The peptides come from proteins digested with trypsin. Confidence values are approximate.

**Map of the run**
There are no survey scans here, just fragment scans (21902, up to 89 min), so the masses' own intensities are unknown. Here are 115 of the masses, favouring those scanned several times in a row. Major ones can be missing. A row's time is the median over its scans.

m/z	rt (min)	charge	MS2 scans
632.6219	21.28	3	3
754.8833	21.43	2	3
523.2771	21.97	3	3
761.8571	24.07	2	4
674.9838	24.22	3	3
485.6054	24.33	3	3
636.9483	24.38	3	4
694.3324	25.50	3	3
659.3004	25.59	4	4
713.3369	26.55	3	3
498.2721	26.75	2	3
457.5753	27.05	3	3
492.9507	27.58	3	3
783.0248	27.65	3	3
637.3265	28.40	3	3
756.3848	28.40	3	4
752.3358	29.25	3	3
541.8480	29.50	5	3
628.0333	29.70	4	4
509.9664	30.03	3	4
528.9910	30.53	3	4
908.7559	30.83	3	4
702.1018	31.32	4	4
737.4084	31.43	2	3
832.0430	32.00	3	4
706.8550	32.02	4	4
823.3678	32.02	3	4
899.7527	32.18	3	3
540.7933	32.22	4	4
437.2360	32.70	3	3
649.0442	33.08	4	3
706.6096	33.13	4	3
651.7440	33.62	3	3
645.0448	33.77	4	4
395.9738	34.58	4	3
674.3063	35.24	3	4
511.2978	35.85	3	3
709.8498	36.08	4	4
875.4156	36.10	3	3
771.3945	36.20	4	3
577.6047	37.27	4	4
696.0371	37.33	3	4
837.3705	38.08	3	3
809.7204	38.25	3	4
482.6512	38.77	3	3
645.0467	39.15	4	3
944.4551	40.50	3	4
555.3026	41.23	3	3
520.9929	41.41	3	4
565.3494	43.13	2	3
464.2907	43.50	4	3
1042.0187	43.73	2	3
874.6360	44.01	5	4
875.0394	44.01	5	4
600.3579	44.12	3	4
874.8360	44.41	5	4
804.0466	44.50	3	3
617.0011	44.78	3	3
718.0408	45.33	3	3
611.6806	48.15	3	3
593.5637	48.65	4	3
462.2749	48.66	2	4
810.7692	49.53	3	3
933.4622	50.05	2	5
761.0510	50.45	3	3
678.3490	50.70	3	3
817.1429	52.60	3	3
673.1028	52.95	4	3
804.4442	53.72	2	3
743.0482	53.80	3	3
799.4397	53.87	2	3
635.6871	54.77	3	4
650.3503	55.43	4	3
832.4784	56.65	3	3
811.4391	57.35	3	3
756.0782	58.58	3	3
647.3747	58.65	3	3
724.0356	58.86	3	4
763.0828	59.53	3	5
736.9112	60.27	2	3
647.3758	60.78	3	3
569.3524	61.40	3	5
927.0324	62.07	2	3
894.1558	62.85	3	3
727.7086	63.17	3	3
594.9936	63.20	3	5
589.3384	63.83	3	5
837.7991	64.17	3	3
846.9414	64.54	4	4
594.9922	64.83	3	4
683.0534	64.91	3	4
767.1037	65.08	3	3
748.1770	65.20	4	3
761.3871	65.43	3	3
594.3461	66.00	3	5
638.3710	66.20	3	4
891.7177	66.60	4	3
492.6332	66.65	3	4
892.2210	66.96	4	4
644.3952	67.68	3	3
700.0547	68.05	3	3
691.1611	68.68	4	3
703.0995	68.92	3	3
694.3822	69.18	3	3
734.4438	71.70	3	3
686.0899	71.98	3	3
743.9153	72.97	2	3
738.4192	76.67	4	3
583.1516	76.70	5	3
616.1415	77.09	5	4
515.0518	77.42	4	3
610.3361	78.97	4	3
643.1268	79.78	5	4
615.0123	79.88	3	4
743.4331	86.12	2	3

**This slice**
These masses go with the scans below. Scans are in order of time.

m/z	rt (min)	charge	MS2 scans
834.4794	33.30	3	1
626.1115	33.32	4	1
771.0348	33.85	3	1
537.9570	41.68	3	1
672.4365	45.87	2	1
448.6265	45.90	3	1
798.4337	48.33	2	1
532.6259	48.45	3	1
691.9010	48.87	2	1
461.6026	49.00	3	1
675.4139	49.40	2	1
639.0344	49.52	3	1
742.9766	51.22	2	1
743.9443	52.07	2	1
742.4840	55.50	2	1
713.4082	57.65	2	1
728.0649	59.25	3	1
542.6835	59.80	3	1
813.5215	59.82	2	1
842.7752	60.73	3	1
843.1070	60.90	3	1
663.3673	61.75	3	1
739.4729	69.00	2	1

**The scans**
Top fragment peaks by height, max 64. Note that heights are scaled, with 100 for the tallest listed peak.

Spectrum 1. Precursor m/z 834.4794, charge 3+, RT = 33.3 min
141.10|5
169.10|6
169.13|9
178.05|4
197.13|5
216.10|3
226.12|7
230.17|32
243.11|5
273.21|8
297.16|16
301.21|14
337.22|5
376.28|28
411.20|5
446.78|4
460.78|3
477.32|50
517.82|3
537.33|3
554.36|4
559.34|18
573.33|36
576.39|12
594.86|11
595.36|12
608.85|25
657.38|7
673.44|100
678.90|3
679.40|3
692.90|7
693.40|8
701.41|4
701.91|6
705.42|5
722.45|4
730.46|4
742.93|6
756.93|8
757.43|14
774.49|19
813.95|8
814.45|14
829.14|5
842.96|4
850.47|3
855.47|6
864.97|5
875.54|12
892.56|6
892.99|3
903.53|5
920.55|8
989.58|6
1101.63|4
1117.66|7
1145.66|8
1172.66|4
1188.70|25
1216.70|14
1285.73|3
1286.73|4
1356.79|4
Candidate peptides:
- [TMT6plex]-APRPAPTPQAPAQNTTPVTK[TMT6plex] [0.99]
Matched peaks: 141.10 [internal PA-CO] | 169.10 [internal PA] | 169.13 [internal PV-CO] | 197.13 [internal PV] | 216.10 [internal NT] | 226.12 [internal PQ] | 230.17 [whole tag] | 243.11 [internal QN] | 273.21 [a1] | 297.16 [internal PQA] | 301.21 [b1] | 337.22 [y4^2] | 376.28 [y1] | 411.20 [internal PAQN] | 460.78 [b7^2] | 477.32 [y2] | 537.33 [b3-NH3] | 554.36 [b3] | 573.33 [b9^2] | 576.39 [y3] | 608.85 [b10^2] | 657.38 [b11^2] | 673.44 [y4] | 692.90 [b12^2] | 693.40 [b12^2 13C] | 705.42 [b5-NH3] | 722.45 [b5] | 756.93 [b13^2] | 757.43 [b13^2 13C] | 774.49 [y5] | 813.95 [b14^2] | 814.45 [b14^2 13C] | 855.47 [b15-H2O^2] | 875.54 [y6] | 892.56 [a7] | 903.53 [b7-NH3] | 920.55 [b7] | 989.58 [y7] | 1117.66 [a9] | 1145.66 [b9] | 1188.70 [a10] | 1216.70 [b10] | 1285.73 [y10] | 1286.73 [y10 13C]

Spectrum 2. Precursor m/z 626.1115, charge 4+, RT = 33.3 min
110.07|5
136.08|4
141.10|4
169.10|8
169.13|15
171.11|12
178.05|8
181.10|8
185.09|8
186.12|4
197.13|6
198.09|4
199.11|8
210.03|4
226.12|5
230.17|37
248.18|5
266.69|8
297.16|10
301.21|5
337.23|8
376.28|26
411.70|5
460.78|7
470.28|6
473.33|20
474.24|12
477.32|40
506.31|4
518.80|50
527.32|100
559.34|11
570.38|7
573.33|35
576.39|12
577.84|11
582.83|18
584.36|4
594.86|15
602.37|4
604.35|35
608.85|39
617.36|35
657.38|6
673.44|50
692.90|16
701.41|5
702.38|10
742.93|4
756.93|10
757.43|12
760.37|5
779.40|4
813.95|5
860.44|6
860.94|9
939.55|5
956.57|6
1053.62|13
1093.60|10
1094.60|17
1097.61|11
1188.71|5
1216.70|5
Same neutral mass as scan 1, in a different charge state and at about the same time. The peaks in common include that scan's b12^2, b13^2, b14^2, y1, y2, y3, y4 and y4^2.
Candidate peptides:
- [TMT6plex]-APRPAPTPQAPAQNTTPVTK[TMT6plex] [0.99]
Matched peaks: 230.17 [whole tag] | 297.16 [internal PQA] | 301.21 [b1] | 337.23 [y4^2] | 376.28 [y1] | 460.78 [b7^2] | 477.32 [y2] | 573.33 [b9^2] | 576.39 [y3] | 608.85 [b10^2] | 657.38 [b11^2] | 673.44 [y4] | 692.90 [b12^2] | 756.93 [b13^2] | 757.43 [b13^2 13C] | 813.95 [b14^2] | 1188.71 [a10] | 1216.70 [b10]

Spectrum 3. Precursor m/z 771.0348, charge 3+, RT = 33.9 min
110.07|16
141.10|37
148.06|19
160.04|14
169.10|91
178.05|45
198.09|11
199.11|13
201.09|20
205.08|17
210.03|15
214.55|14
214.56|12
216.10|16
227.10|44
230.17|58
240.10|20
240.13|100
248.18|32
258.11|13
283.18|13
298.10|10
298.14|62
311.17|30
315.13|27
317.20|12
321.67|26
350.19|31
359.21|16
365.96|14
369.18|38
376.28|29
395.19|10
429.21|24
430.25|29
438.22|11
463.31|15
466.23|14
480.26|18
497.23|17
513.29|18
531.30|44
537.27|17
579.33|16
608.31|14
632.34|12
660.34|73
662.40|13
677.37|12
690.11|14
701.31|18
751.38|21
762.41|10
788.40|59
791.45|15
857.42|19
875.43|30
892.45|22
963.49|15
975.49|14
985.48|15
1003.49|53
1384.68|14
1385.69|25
Candidate peptides:
- [TMT6plex]-EATEQSQPAAAPEAPAAEQGE [0.99]
Matched peaks: 148.06 [y1] | 205.08 [y2] | 230.17 [whole tag] | 240.13 [internal PAA] | 298.14 [internal APE] | 311.17 [internal PAAA] | 315.13 [y3-H2O] | 359.21 [b1] | 369.18 [internal AAPE] | 395.19 [internal PEAP] | 430.25 [b2] | 466.23 [internal PEAPA] | 497.23 [internal PAAEQ] | 513.29 [b3-H2O] | 531.30 [b3] | 537.27 [internal PAAAPE] | 632.34 [a4] | 660.34 [b4] | 701.31 [y7] | 788.40 [b5] | 857.42 [b6-H2O] | 875.43 [b6] | 975.49 [a7] | 985.48 [b7-H2O] | 1003.49 [b7]

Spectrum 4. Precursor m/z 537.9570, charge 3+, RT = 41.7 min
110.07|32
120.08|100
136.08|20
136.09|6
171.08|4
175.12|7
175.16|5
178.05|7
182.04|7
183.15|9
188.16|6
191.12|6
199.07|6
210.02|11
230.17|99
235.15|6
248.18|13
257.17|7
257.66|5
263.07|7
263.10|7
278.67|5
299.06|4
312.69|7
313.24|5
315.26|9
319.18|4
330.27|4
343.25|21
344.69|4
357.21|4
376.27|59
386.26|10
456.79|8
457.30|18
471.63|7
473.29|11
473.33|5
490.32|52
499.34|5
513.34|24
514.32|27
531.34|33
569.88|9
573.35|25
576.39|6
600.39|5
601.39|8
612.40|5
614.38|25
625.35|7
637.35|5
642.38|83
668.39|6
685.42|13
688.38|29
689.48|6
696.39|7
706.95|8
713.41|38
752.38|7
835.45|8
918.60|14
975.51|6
Candidate peptides:
- [TMT6plex]-INGQAFDM[Oxidation]NK[TMT6plex] [0.99]
Matched peaks: 120.08 [immonium F] | 230.17 [whole tag] | 263.07 [internal DM[Oxidation]] | 263.10 [internal FD] | 315.26 [a1] | 319.18 [y3^2] | 343.25 [b1] | 376.27 [y1] | 457.30 [b2] | 473.29 [y2-NH3] | 490.32 [y2] | 514.32 [b3] | 573.35 [y3-CH4SO] | 614.38 [a4] | 625.35 [b4-NH3] | 637.35 [y3] | 642.38 [b4] | 685.42 [a5] | 688.38 [y4-CH4SO] | 696.39 [b5-NH3] | 713.41 [b5] | 752.38 [y4] | 835.45 [y5-CH4SO] | 975.51 [b7]

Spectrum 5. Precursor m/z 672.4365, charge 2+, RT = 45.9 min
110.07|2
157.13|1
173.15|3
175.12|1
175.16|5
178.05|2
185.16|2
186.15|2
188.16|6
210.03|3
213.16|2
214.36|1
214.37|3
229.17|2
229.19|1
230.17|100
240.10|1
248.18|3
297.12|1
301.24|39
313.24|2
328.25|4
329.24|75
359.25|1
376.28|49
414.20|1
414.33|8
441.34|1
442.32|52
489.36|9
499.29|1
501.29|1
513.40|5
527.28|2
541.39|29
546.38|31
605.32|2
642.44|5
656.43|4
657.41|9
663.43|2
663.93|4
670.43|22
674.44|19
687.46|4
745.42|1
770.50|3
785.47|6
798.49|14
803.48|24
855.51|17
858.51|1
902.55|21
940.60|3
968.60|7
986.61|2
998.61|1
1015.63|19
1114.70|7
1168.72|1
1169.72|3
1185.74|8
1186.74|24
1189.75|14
Candidate peptides:
- [TMT6plex]-VIVEQGIK[TMT6plex] [0.99]
Matched peaks: 185.16 [internal IV-CO] | 213.16 [internal IV] | 230.17 [whole tag] | 301.24 [a1] | 329.24 [b1] | 359.25 [y1-NH3] | 376.28 [y1] | 414.20 [internal VEQG] | 414.33 [a2] | 442.32 [b2] | 489.36 [y2] | 513.40 [a3] | 541.39 [b3] | 546.38 [y3] | 642.44 [a4] | 656.43 [y4-H2O] | 657.41 [y4-NH3] | 663.43 [p-H2O^2] | 663.93 [p-NH3^2] | 670.43 [b4] | 674.44 [y4] | 770.50 [a5] | 785.47 [y5-H2O] | 798.49 [b5] | 803.48 [y5] | 855.51 [b6] | 902.55 [y6] | 940.60 [a7] | 968.60 [b7] | 998.61 [y7-NH3] | 1015.63 [y7]

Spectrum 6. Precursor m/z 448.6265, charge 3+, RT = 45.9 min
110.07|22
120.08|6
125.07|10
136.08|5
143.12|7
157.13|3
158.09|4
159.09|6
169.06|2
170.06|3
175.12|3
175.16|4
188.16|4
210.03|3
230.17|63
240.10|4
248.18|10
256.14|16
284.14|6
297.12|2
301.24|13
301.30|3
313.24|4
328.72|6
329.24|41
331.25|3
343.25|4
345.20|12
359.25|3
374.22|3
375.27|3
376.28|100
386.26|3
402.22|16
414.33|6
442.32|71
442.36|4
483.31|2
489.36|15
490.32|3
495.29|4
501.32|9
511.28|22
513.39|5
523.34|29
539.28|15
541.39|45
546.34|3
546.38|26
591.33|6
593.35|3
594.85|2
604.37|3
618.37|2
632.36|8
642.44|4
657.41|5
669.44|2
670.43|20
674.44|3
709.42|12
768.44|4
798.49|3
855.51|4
The same neutral mass as scan 5, at another charge and at about the same time. Recurring here: scan 5's b3, b4, b5, b6, y1, y2, y3 and y4.
Candidate peptides:
- [TMT6plex]-VIVEQGIK[TMT6plex] [0.99]
Matched peaks: 230.17 [whole tag] | 301.24 [a1] | 329.24 [b1] | 359.25 [y1-NH3] | 376.28 [y1] | 414.33 [a2] | 442.32 [b2] | 489.36 [y2] | 513.39 [a3] | 541.39 [b3] | 546.38 [y3] | 642.44 [a4] | 657.41 [y4-NH3] | 670.43 [b4] | 674.44 [y4] | 798.49 [b5] | 855.51 [b6]

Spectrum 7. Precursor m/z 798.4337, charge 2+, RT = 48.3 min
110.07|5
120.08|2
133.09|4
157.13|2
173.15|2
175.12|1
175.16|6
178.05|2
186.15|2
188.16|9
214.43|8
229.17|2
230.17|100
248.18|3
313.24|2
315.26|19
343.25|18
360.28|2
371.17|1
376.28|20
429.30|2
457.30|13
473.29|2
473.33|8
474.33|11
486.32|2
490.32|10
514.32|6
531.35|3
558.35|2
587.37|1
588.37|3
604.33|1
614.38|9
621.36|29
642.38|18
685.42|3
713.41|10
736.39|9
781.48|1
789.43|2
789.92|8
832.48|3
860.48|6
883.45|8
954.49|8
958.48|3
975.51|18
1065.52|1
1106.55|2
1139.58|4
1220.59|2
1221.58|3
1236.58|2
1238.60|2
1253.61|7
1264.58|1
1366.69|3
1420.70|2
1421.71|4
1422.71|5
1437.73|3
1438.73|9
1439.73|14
Relative to scan 4, the neutral mass is about 16.00 Da lighter. Shared peaks include scan 4's b1, b2, b3, b4, b5, b7, y1 and y2. Shifted by that mass: that scan's y3 to 621.36, y4 to 736.39.
Candidate peptides:
- [TMT6plex]-INGQAFDMNK[TMT6plex] [0.99]
Matched peaks: 120.08 [immonium F] | 230.17 [whole tag] | 315.26 [a1] | 343.25 [b1] | 371.17 [internal NGQA] | 376.28 [y1] | 429.30 [a2] | 457.30 [b2] | 473.29 [y2-NH3] | 486.32 [a3] | 490.32 [y2] | 514.32 [b3] | 604.33 [y3-NH3] | 614.38 [a4] | 621.36 [y3] | 642.38 [b4] | 685.42 [a5] | 713.41 [b5] | 736.39 [y4] | 789.43 [p-H2O^2] | 789.92 [p-NH3^2] | 832.48 [a6] | 860.48 [b6] | 883.45 [y5] | 954.49 [y6] | 958.48 [b7-NH3] | 975.51 [b7] | 1065.52 [y7-NH3] | 1106.55 [b8] | 1139.58 [y8] | 1220.59 [b9] | 1236.58 [y9-NH3] | 1253.61 [y9]

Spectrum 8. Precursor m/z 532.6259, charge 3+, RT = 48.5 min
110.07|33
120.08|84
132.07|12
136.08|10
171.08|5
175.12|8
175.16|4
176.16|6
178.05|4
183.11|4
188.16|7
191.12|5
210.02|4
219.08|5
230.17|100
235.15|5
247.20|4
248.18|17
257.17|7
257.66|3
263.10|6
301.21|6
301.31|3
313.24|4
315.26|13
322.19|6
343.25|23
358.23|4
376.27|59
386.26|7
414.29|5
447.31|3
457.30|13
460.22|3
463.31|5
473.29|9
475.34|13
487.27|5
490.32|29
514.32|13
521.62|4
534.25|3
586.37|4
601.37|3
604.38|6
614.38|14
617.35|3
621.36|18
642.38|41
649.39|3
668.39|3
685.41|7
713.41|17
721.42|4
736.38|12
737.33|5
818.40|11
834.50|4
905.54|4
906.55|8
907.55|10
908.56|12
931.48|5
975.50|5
Same neutral mass as scan 7, in a different charge state and at about the same time. The peaks in common include that scan's b3, b4, b5, b7, y1, y2, y3 and y4.
Candidate peptides:
- [TMT6plex]-INGQAFDMNK[TMT6plex] [0.99]
Matched peaks: 120.08 [immonium F] | 230.17 [whole tag] | 263.10 [internal FD] | 315.26 [a1] | 343.25 [b1] | 376.27 [y1] | 457.30 [b2] | 473.29 [y2-NH3] | 490.32 [y2] | 514.32 [b3] | 614.38 [a4] | 621.36 [y3] | 642.38 [b4] | 685.41 [a5] | 713.41 [b5] | 736.38 [y4] | 975.50 [b7]

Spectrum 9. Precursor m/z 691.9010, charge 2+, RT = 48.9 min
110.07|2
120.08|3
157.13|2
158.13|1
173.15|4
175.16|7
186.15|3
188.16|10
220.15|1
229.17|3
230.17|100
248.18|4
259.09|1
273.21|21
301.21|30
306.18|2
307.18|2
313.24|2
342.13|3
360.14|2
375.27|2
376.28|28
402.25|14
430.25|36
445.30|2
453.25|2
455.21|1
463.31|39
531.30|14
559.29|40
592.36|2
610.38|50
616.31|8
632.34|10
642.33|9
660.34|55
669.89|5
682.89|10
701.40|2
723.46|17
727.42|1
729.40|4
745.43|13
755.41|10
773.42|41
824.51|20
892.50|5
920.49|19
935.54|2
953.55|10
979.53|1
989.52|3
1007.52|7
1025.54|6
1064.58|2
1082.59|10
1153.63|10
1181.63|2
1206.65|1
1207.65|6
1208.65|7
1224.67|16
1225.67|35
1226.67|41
Candidate peptides:
- [TMT6plex]-AEETIFSK[TMT6plex] [0.99]
Matched peaks: 120.08 [immonium F] | 230.17 [whole tag] | 259.09 [internal EE] | 273.21 [a1] | 301.21 [b1] | 342.13 [internal EET-H2O] | 360.14 [internal EET] | 376.28 [y1] | 402.25 [a2] | 430.25 [b2] | 445.30 [y2-H2O] | 463.31 [y2] | 531.30 [a3] | 559.29 [b3] | 592.36 [y3-H2O] | 610.38 [y3] | 632.34 [a4] | 642.33 [b4-H2O] | 660.34 [b4] | 682.89 [p-H2O^2] | 723.46 [y4] | 745.43 [a5] | 755.41 [b5-H2O] | 773.42 [b5] | 824.51 [y5] | 892.50 [a6] | 920.49 [b6] | 935.54 [y6-H2O] | 953.55 [y6] | 979.53 [a7] | 989.52 [b7-H2O] | 1007.52 [b7] | 1064.58 [y7-H2O] | 1082.59 [y7]

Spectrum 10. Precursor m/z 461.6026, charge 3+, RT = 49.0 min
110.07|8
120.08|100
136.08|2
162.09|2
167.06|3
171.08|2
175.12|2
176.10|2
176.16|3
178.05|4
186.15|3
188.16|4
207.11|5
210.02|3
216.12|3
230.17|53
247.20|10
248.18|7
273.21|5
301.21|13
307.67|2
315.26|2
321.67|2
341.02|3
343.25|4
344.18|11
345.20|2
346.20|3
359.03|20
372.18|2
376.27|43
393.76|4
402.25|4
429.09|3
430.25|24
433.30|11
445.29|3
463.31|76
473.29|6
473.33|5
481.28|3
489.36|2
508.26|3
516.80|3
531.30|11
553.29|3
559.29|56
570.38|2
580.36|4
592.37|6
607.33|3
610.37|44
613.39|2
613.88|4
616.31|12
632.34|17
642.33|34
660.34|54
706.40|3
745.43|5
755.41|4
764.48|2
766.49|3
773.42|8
Same neutral mass as scan 9, at another charge and at about the same time. Recurring here: scan 9's b1, b2, b3, b4, b5, y1, y2 and y3.
Candidate peptides:
- [TMT6plex]-AEETIFSK[TMT6plex] [0.99]
Matched peaks: 120.08 [immonium F] | 230.17 [whole tag] | 273.21 [a1] | 301.21 [b1] | 344.18 [internal ETI] | 376.27 [y1] | 402.25 [a2] | 430.25 [b2] | 445.29 [y2-H2O] | 463.31 [y2] | 531.30 [a3] | 559.29 [b3] | 592.37 [y3-H2O] | 610.37 [y3] | 632.34 [a4] | 642.33 [b4-H2O] | 660.34 [b4] | 745.43 [a5] | 755.41 [b5-H2O] | 773.42 [b5]

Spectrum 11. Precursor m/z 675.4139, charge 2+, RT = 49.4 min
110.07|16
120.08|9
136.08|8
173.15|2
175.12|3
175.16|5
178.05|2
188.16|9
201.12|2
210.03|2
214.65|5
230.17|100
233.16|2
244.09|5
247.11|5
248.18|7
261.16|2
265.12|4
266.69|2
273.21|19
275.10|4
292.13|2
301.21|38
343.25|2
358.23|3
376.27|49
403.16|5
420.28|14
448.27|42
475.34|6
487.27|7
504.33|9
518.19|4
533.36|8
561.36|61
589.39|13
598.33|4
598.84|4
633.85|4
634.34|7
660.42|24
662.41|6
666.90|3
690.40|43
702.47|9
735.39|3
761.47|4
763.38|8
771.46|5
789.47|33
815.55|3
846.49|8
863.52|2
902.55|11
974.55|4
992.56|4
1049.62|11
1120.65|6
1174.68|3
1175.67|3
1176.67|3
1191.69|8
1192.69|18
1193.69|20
Candidate peptides:
- [TMT6plex]-AFIEVGQK[TMT6plex] [0.99]
Matched peaks: 120.08 [immonium F] | 230.17 [whole tag] | 233.16 [internal FI-CO] | 261.16 [internal FI] | 273.21 [a1] | 301.21 [b1] | 376.27 [y1] | 420.28 [a2] | 448.27 [b2] | 504.33 [y2] | 533.36 [a3] | 561.36 [b3] | 660.42 [y4] | 662.41 [a4] | 666.90 [p-NH3^2] | 690.40 [b4] | 761.47 [a5] | 771.46 [b5-H2O] | 789.47 [b5] | 846.49 [b6] | 902.55 [y6] | 974.55 [b7] | 1049.62 [y7]

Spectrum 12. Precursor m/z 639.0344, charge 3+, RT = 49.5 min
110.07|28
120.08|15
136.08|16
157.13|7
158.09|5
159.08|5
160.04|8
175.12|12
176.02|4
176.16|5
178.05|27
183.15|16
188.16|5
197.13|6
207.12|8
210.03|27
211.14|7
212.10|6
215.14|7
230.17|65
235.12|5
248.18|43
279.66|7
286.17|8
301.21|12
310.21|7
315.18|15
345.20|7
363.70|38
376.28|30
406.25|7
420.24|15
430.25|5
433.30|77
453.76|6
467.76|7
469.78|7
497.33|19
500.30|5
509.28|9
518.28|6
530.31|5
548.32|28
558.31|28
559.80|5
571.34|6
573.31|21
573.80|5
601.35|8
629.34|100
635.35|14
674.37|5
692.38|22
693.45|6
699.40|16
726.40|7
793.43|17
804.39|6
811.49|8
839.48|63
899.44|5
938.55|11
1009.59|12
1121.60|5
Candidate peptides:
- [TMT6plex]-EAQAPIVAITGSN[Deamidated]GK[TMT6plex] [0.98]
Matched peaks: 159.08 [internal TG] | 183.15 [internal PI-CO] | 197.13 [internal IT-H2O] | 211.14 [internal PI] | 215.14 [internal IT] | 230.17 [whole tag] | 286.17 [internal AIT] | 310.21 [internal PIV] | 376.28 [y1] | 430.25 [b2] | 433.30 [y2] | 453.76 [y7^2] | 530.31 [a3] | 548.32 [y3] | 558.31 [b3] | 601.35 [a4] | 629.34 [b4] | 635.35 [y4] | 674.37 [y5-H2O] | 692.38 [y5] | 726.40 [b5] | 793.43 [y6] | 811.49 [a6] | 839.48 [b6] | 938.55 [b7] | 1009.59 [b8]

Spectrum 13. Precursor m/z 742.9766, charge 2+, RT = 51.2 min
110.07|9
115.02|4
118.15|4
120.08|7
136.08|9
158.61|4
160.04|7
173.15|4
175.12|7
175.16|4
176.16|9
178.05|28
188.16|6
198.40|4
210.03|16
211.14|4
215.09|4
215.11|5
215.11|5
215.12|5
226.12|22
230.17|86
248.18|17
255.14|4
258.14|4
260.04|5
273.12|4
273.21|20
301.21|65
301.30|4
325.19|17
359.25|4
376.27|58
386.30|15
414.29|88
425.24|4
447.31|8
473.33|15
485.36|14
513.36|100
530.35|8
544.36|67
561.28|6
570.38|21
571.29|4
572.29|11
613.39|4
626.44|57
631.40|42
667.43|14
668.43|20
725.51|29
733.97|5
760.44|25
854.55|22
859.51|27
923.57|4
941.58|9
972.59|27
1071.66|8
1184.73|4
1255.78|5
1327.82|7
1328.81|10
Candidate peptides:
- [TMT6plex]-ALVIVESPAK[TMT6plex] [0.99]
Matched peaks: 230.17 [whole tag] | 273.21 [a1] | 301.21 [b1] | 359.25 [y1-NH3] | 376.27 [y1] | 386.30 [a2] | 414.29 [b2] | 447.31 [y2] | 485.36 [a3] | 513.36 [b3] | 544.36 [y3] | 613.39 [y4-H2O] | 626.44 [b4] | 631.40 [y4] | 725.51 [b5] | 733.97 [p-H2O^2] | 760.44 [y5] | 854.55 [b6] | 859.51 [y6] | 923.57 [b7-H2O] | 941.58 [b7] | 972.59 [y7] | 1071.66 [y8] | 1184.73 [y9]

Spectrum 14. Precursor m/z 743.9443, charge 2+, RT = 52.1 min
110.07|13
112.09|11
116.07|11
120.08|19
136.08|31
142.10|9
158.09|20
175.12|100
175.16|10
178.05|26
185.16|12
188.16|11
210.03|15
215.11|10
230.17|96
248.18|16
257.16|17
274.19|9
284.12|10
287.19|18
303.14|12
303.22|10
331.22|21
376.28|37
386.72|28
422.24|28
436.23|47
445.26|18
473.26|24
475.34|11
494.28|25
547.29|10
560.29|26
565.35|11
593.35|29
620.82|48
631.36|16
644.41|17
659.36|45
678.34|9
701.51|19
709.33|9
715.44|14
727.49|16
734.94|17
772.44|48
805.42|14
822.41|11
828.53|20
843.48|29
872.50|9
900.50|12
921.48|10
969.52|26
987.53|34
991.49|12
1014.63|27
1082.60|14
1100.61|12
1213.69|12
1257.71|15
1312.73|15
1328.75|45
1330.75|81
Candidate peptides:
- [TMT6plex]-GGESVLAGSIIVR [0.99]
Matched peaks: 112.09 [immonium R-NH3] | 158.09 [y1-NH3] | 175.12 [y1] | 230.17 [whole tag] | 257.16 [y2-NH3] | 274.19 [y2] | 287.19 [b1] | 445.26 [a3] | 473.26 [b3] | 560.29 [b4] | 631.36 [a5] | 644.41 [y6] | 659.36 [b5] | 715.44 [y7] | 734.94 [p-H2O^2] | 772.44 [b6] | 828.53 [y8] | 843.48 [b7] | 872.50 [a8] | 900.50 [b8] | 969.52 [b9-H2O] | 987.53 [b9] | 1014.63 [y10] | 1082.60 [b10-H2O] | 1100.61 [b10] | 1213.69 [b11]

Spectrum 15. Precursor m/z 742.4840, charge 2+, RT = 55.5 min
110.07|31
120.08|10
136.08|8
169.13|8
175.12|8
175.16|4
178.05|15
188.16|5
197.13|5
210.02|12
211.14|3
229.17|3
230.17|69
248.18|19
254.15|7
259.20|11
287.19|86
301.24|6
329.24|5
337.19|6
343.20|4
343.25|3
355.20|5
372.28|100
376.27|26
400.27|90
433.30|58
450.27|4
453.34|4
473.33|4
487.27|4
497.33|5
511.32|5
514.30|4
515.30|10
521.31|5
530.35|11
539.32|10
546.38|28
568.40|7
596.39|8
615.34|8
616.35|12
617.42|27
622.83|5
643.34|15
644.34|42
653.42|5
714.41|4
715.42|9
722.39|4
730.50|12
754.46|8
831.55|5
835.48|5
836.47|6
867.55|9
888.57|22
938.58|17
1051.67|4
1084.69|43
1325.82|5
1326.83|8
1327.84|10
Candidate peptides:
- [TMT6plex]-GIPVGTLAIGK[TMT6plex] [0.99]
Matched peaks: 169.13 [internal PV-CO] | 197.13 [internal PV] | 211.14 [internal IP] | 230.17 [whole tag] | 254.15 [internal PVG] | 259.20 [a1] | 287.19 [b1] | 343.20 [internal GTLA] | 355.20 [internal PVGT] | 372.28 [a2] | 376.27 [y1] | 400.27 [b2] | 433.30 [y2] | 497.33 [b3] | 539.32 [internal PVGTLA] | 546.38 [y3] | 568.40 [a4] | 596.39 [b4] | 617.42 [y4] | 653.42 [b5] | 730.50 [y5] | 754.46 [b6] | 831.55 [y6] | 867.55 [b7] | 888.57 [y7] | 938.58 [b8] | 1051.67 [b9] | 1084.69 [y9]

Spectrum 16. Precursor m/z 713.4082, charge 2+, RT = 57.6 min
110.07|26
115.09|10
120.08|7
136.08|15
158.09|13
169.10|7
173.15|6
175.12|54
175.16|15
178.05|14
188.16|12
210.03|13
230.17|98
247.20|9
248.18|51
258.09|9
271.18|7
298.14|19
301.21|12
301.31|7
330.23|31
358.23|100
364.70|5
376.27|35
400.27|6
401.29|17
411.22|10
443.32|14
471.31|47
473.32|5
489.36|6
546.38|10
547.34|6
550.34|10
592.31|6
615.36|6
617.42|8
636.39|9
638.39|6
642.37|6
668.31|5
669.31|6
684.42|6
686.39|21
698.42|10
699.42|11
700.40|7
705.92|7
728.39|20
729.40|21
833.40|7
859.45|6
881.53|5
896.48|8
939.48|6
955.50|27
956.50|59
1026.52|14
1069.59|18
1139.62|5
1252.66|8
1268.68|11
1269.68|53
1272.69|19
Candidate peptides:
- [TMT6plex]-QLPC[Carbamidomethyl]PAELLR [0.99]
Matched peaks: 158.09 [y1-NH3] | 175.12 [y1] | 230.17 [whole tag] | 271.18 [y2-NH3] | 298.14 [internal PAE] | 330.23 [a1] | 358.23 [b1] | 401.29 [y3] | 411.22 [internal PAEL] | 443.32 [a2] | 471.31 [b2] | 668.31 [internal PC[Carbamidomethyl]PAEL] | 698.42 [y6] | 700.40 [a4] | 728.39 [b4] | 896.48 [b6] | 955.50 [y8]

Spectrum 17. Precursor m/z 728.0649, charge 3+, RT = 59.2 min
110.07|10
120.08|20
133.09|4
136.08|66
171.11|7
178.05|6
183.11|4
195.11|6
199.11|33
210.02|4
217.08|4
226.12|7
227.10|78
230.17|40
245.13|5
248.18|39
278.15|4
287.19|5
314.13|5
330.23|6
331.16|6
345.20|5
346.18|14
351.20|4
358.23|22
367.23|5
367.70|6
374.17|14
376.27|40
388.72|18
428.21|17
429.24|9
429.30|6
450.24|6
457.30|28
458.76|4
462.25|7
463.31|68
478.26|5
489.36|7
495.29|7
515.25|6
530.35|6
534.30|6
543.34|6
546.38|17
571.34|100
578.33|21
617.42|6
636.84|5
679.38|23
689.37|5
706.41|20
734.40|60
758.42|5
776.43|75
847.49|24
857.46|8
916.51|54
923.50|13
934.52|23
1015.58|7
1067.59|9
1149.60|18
Candidate peptides:
- [TMT6plex]-GAVNYLSVPEFPTDSK[TMT6plex] [0.99]
Matched peaks: 120.08 [immonium F] | 136.08 [immonium Y] | 171.11 [internal AV] | 199.11 [internal PT] | 217.08 [internal TD] | 227.10 [internal PE] | 230.17 [whole tag] | 245.13 [internal FP] | 287.19 [b1] | 314.13 [internal PTD] | 330.23 [a2] | 346.18 [internal FPT] | 358.23 [b2] | 374.17 [internal PEF] | 376.27 [y1] | 388.72 [y5^2] | 429.30 [a3] | 457.30 [b3] | 462.25 [y6^2] | 463.31 [y2] | 543.34 [a4] | 571.34 [b4] | 578.33 [y3] | 679.38 [y4] | 706.41 [a5] | 734.40 [b5] | 758.42 [y5-H2O] | 776.43 [y5] | 847.49 [b6] | 916.51 [b7-H2O] | 923.50 [y6] | 934.52 [b7] | 1015.58 [b8-H2O] | 1149.60 [y8]

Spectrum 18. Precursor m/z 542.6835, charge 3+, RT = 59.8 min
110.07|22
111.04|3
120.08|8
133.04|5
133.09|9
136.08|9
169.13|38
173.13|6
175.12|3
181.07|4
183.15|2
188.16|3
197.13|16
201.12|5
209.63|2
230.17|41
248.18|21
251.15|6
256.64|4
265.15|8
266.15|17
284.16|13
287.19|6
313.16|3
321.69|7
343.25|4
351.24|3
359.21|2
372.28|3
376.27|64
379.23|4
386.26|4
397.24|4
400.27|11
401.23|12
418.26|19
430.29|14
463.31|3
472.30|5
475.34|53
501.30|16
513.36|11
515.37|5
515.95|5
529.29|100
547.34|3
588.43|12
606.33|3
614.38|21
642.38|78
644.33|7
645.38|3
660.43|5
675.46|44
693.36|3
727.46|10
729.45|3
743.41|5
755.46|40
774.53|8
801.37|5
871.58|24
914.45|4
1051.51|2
Candidate peptides:
- [TMT6plex]-GNQLLPVSLVK[TMT6plex] [0.99]
Matched peaks: 169.13 [internal PV-CO] | 173.13 [internal SL-CO] | 197.13 [internal PV] | 201.12 [internal SL] | 230.17 [whole tag] | 266.15 [internal PVS-H2O] | 284.16 [internal PVS] | 287.19 [b1] | 376.27 [y1] | 397.24 [internal LPVS] | 401.23 [b2] | 475.34 [y2] | 501.30 [a3] | 529.29 [b3] | 588.43 [y3] | 614.38 [a4] | 642.38 [b4] | 675.46 [y4] | 727.46 [a5] | 755.46 [b5] | 774.53 [y5] | 871.58 [y6]

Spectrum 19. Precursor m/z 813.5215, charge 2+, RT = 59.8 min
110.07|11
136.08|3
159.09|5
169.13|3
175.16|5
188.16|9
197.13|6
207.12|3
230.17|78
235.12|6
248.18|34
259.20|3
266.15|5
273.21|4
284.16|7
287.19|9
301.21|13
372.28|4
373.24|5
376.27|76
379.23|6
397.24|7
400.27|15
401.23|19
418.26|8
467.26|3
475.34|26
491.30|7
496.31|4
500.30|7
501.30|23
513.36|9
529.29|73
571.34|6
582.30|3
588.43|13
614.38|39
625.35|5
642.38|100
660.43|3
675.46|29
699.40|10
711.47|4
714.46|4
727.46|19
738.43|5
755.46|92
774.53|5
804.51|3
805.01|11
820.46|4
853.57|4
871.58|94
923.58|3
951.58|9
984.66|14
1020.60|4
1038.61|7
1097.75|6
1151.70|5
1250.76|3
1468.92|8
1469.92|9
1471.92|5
The same neutral mass as scan 18, in a different charge state and at about the same time. The peaks in common include that scan's b4, b5, y1, y2, y3, y4, y5 and y6.
Candidate peptides:
- [TMT6plex]-GNQLLPVSLVK[TMT6plex] [0.99]
Matched peaks: 169.13 [internal PV-CO] | 197.13 [internal PV] | 230.17 [whole tag] | 259.20 [a1] | 266.15 [internal PVS-H2O] | 284.16 [internal PVS] | 287.19 [b1] | 373.24 [a2] | 376.27 [y1] | 397.24 [internal LPVS] | 401.23 [b2] | 475.34 [y2] | 496.31 [internal PVSLV] | 501.30 [a3] | 529.29 [b3] | 588.43 [y3] | 614.38 [a4] | 625.35 [b4-NH3] | 642.38 [b4] | 675.46 [y4] | 727.46 [a5] | 738.43 [b5-NH3] | 755.46 [b5] | 774.53 [y5] | 804.51 [p-H2O^2] | 805.01 [p-NH3^2] | 853.57 [y6-H2O] | 871.58 [y6] | 923.58 [a7] | 951.58 [b7] | 984.66 [y7] | 1020.60 [b8-H2O] | 1038.61 [b8] | 1097.75 [y8] | 1151.70 [b9] | 1250.76 [b10]

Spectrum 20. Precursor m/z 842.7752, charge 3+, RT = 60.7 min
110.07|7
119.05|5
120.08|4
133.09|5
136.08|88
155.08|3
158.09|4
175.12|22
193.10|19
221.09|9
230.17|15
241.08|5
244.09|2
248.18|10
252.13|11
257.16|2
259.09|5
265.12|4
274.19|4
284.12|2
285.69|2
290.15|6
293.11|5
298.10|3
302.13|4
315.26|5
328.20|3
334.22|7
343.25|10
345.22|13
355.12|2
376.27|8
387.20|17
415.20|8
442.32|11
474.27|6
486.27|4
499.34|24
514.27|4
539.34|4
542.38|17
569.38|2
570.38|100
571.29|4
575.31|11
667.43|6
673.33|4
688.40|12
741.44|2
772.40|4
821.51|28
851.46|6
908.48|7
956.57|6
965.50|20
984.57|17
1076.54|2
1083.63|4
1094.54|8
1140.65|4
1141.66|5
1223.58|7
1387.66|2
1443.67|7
Candidate peptides:
- [TMT6plex]-LVGAPPGYVGYEEGGYLTEAVR [0.99]
Matched peaks: 136.08 [immonium Y] | 155.08 [internal PG] | 158.09 [y1-NH3] | 175.12 [y1] | 193.10 [internal GY-CO] | 221.09 [internal GY] | 230.17 [whole tag] | 241.08 [internal EE-H2O] | 244.09 [internal EGG] | 252.13 [internal PPG] | 257.16 [y2-NH3] | 259.09 [internal EE] | 265.12 [internal YE-CO] | 274.19 [y2] | 284.12 [internal TEA-H2O] | 293.11 [internal YE] | 302.13 [internal TEA] | 315.26 [a1] | 328.20 [y3-NH3] | 343.25 [b1] | 345.22 [y3] | 415.20 [internal PPGY] | 442.32 [b2] | 474.27 [y4] | 499.34 [b3] | 514.27 [internal PPGYV] | 542.38 [a4] | 570.38 [b4] | 571.29 [internal PPGYVG] | 575.31 [y5] | 667.43 [b5] | 688.40 [y6] | 821.51 [b7] | 851.46 [y7] | 908.48 [y8] | 956.57 [a8] | 965.50 [y9] | 984.57 [b8] | 1076.54 [y10-H2O] | 1083.63 [b9] | 1094.54 [y10] | 1140.65 [b10] | 1141.66 [b10 13C] | 1223.58 [y11] | 1443.67 [y13]

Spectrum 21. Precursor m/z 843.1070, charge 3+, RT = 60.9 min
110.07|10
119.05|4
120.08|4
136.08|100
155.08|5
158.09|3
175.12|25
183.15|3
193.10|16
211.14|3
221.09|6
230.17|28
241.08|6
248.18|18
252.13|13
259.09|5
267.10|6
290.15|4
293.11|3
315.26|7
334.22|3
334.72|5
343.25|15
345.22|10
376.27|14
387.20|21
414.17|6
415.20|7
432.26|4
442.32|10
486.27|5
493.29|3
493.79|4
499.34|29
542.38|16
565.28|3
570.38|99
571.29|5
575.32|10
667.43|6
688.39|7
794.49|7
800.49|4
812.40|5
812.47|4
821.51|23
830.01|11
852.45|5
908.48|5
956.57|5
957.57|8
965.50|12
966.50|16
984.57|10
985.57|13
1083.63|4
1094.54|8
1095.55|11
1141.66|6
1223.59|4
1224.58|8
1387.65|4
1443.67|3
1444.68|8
Candidate peptides:
- [TMT6plex]-LVGAPPGYVGYEEGGYLTEAVR picked at isotope +1 [0.99]
Matched peaks: 136.08 [immonium Y] | 155.08 [internal PG] | 158.09 [y1-NH3] | 175.12 [y1] | 193.10 [internal GY-CO] | 221.09 [internal GY] | 230.17 [whole tag] | 241.08 [internal EE-H2O] | 252.13 [internal PPG] | 259.09 [internal EE] | 293.11 [internal YE] | 315.26 [a1] | 343.25 [b1] | 345.22 [y3] | 415.20 [internal PPGY] | 442.32 [b2] | 499.34 [b3] | 542.38 [a4] | 570.38 [b4] | 571.29 [internal PPGYVG] | 575.32 [y5] | 667.43 [b5] | 688.39 [y6] | 821.51 [b7] | 908.48 [y8] | 956.57 [a8] | 957.57 [a8 13C] | 965.50 [y9] | 966.50 [y9 13C] | 984.57 [b8] | 985.57 [b8 13C] | 1083.63 [b9] | 1094.54 [y10] | 1095.55 [y10 13C] | 1223.59 [y11] | 1224.58 [y11 13C] | 1443.67 [y13] | 1444.68 [y13 13C]

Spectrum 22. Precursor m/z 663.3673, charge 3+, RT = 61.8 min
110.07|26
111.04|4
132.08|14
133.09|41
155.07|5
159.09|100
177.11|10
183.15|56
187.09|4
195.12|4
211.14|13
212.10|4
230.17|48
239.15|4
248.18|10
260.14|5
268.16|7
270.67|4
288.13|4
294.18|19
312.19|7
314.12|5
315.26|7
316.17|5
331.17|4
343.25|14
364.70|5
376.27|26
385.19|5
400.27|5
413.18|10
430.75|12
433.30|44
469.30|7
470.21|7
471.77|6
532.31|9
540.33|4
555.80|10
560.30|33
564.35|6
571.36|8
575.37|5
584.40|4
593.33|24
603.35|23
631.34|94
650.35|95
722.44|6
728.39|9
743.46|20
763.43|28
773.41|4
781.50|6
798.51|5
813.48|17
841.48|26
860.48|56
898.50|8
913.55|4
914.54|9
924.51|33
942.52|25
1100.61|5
Candidate peptides:
- [TMT6plex]-IGC[Carbamidomethyl]APITWPIGC[Carbamidomethyl]GK[TMT6plex] [0.99]
Matched peaks: 159.09 [immonium W] | 183.15 [internal PI-CO] | 211.14 [internal PI] | 230.17 [whole tag] | 260.14 [internal TW-CO] | 268.16 [internal PIG] | 288.13 [internal TW] | 294.18 [internal PIT-H2O] | 312.19 [internal PIT] | 315.26 [a1] | 343.25 [b1] | 376.27 [y1] | 385.19 [internal TWP] | 400.27 [b2] | 430.75 [y6^2] | 433.30 [y2] | 532.31 [a3] | 560.30 [b3] | 593.33 [y3] | 603.35 [a4] | 631.34 [b4] | 650.35 [y4] | 728.39 [b5] | 763.43 [y5] | 813.48 [a6] | 841.48 [b6] | 860.48 [y6] | 914.54 [a7] | 924.51 [b7-H2O] | 942.52 [b7]

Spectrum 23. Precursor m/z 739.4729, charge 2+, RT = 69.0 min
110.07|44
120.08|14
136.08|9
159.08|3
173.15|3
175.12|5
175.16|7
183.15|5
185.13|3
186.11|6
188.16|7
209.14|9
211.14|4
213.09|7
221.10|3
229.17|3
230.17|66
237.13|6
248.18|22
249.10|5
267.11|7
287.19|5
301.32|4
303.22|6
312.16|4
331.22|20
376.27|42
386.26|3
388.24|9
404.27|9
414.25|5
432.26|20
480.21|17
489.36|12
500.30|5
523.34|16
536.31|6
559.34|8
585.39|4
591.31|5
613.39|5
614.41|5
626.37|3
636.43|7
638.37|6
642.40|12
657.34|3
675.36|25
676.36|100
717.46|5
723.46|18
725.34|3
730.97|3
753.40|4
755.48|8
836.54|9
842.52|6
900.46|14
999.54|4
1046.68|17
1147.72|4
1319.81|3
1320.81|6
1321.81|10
Candidate peptides:
- [TMT6plex]-TTPLLSFLK[TMT6plex] [0.99]
Matched peaks: 120.08 [immonium F] | 230.17 [whole tag] | 303.22 [a1] | 331.22 [b1] | 376.27 [y1] | 404.27 [a2] | 414.25 [b2-H2O] | 432.26 [b2] | 489.36 [y2] | 614.41 [a4] | 636.43 [y3] | 642.40 [b4] | 723.46 [y4] | 755.48 [b5] | 836.54 [y5] | 842.52 [b6] | 1046.68 [y7] | 1147.72 [y8]

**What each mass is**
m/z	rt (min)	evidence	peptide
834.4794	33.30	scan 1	[TMT6plex]-APRPAPTPQAPAQNTTPVTK[TMT6plex]
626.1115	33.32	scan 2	[TMT6plex]-APRPAPTPQAPAQNTTPVTK[TMT6plex]
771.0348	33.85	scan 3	[TMT6plex]-EATEQSQPAAAPEAPAAEQGE
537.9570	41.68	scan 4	[TMT6plex]-INGQAFDM[Oxidation]NK[TMT6plex]
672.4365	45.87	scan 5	[TMT6plex]-VIVEQGIK[TMT6plex]
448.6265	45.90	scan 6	[TMT6plex]-VIVEQGIK[TMT6plex]
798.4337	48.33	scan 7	[TMT6plex]-INGQAFDMNK[TMT6plex]
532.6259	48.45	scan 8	[TMT6plex]-INGQAFDMNK[TMT6plex]
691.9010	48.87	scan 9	[TMT6plex]-AEETIFSK[TMT6plex]
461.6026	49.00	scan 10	[TMT6plex]-AEETIFSK[TMT6plex]
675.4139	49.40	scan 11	[TMT6plex]-AFIEVGQK[TMT6plex]
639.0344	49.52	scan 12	[TMT6plex]-EAQAPIVAITGSN[Deamidated]GK[TMT6plex]
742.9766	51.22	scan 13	[TMT6plex]-ALVIVESPAK[TMT6plex]
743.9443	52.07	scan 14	[TMT6plex]-GGESVLAGSIIVR
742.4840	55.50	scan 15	[TMT6plex]-GIPVGTLAIGK[TMT6plex]
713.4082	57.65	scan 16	[TMT6plex]-QLPC[Carbamidomethyl]PAELLR
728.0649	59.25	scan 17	[TMT6plex]-GAVNYLSVPEFPTDSK[TMT6plex]
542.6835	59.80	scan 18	[TMT6plex]-GNQLLPVSLVK[TMT6plex]
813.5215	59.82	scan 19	[TMT6plex]-GNQLLPVSLVK[TMT6plex]
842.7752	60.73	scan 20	[TMT6plex]-LVGAPPGYVGYEEGGYLTEAVR
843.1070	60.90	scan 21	[TMT6plex]-LVGAPPGYVGYEEGGYLTEAVR picked at isotope +1
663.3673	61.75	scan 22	[TMT6plex]-IGC[Carbamidomethyl]APITWPIGC[Carbamidomethyl]GK[TMT6plex]
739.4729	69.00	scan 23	[TMT6plex]-TTPLLSFLK[TMT6plex]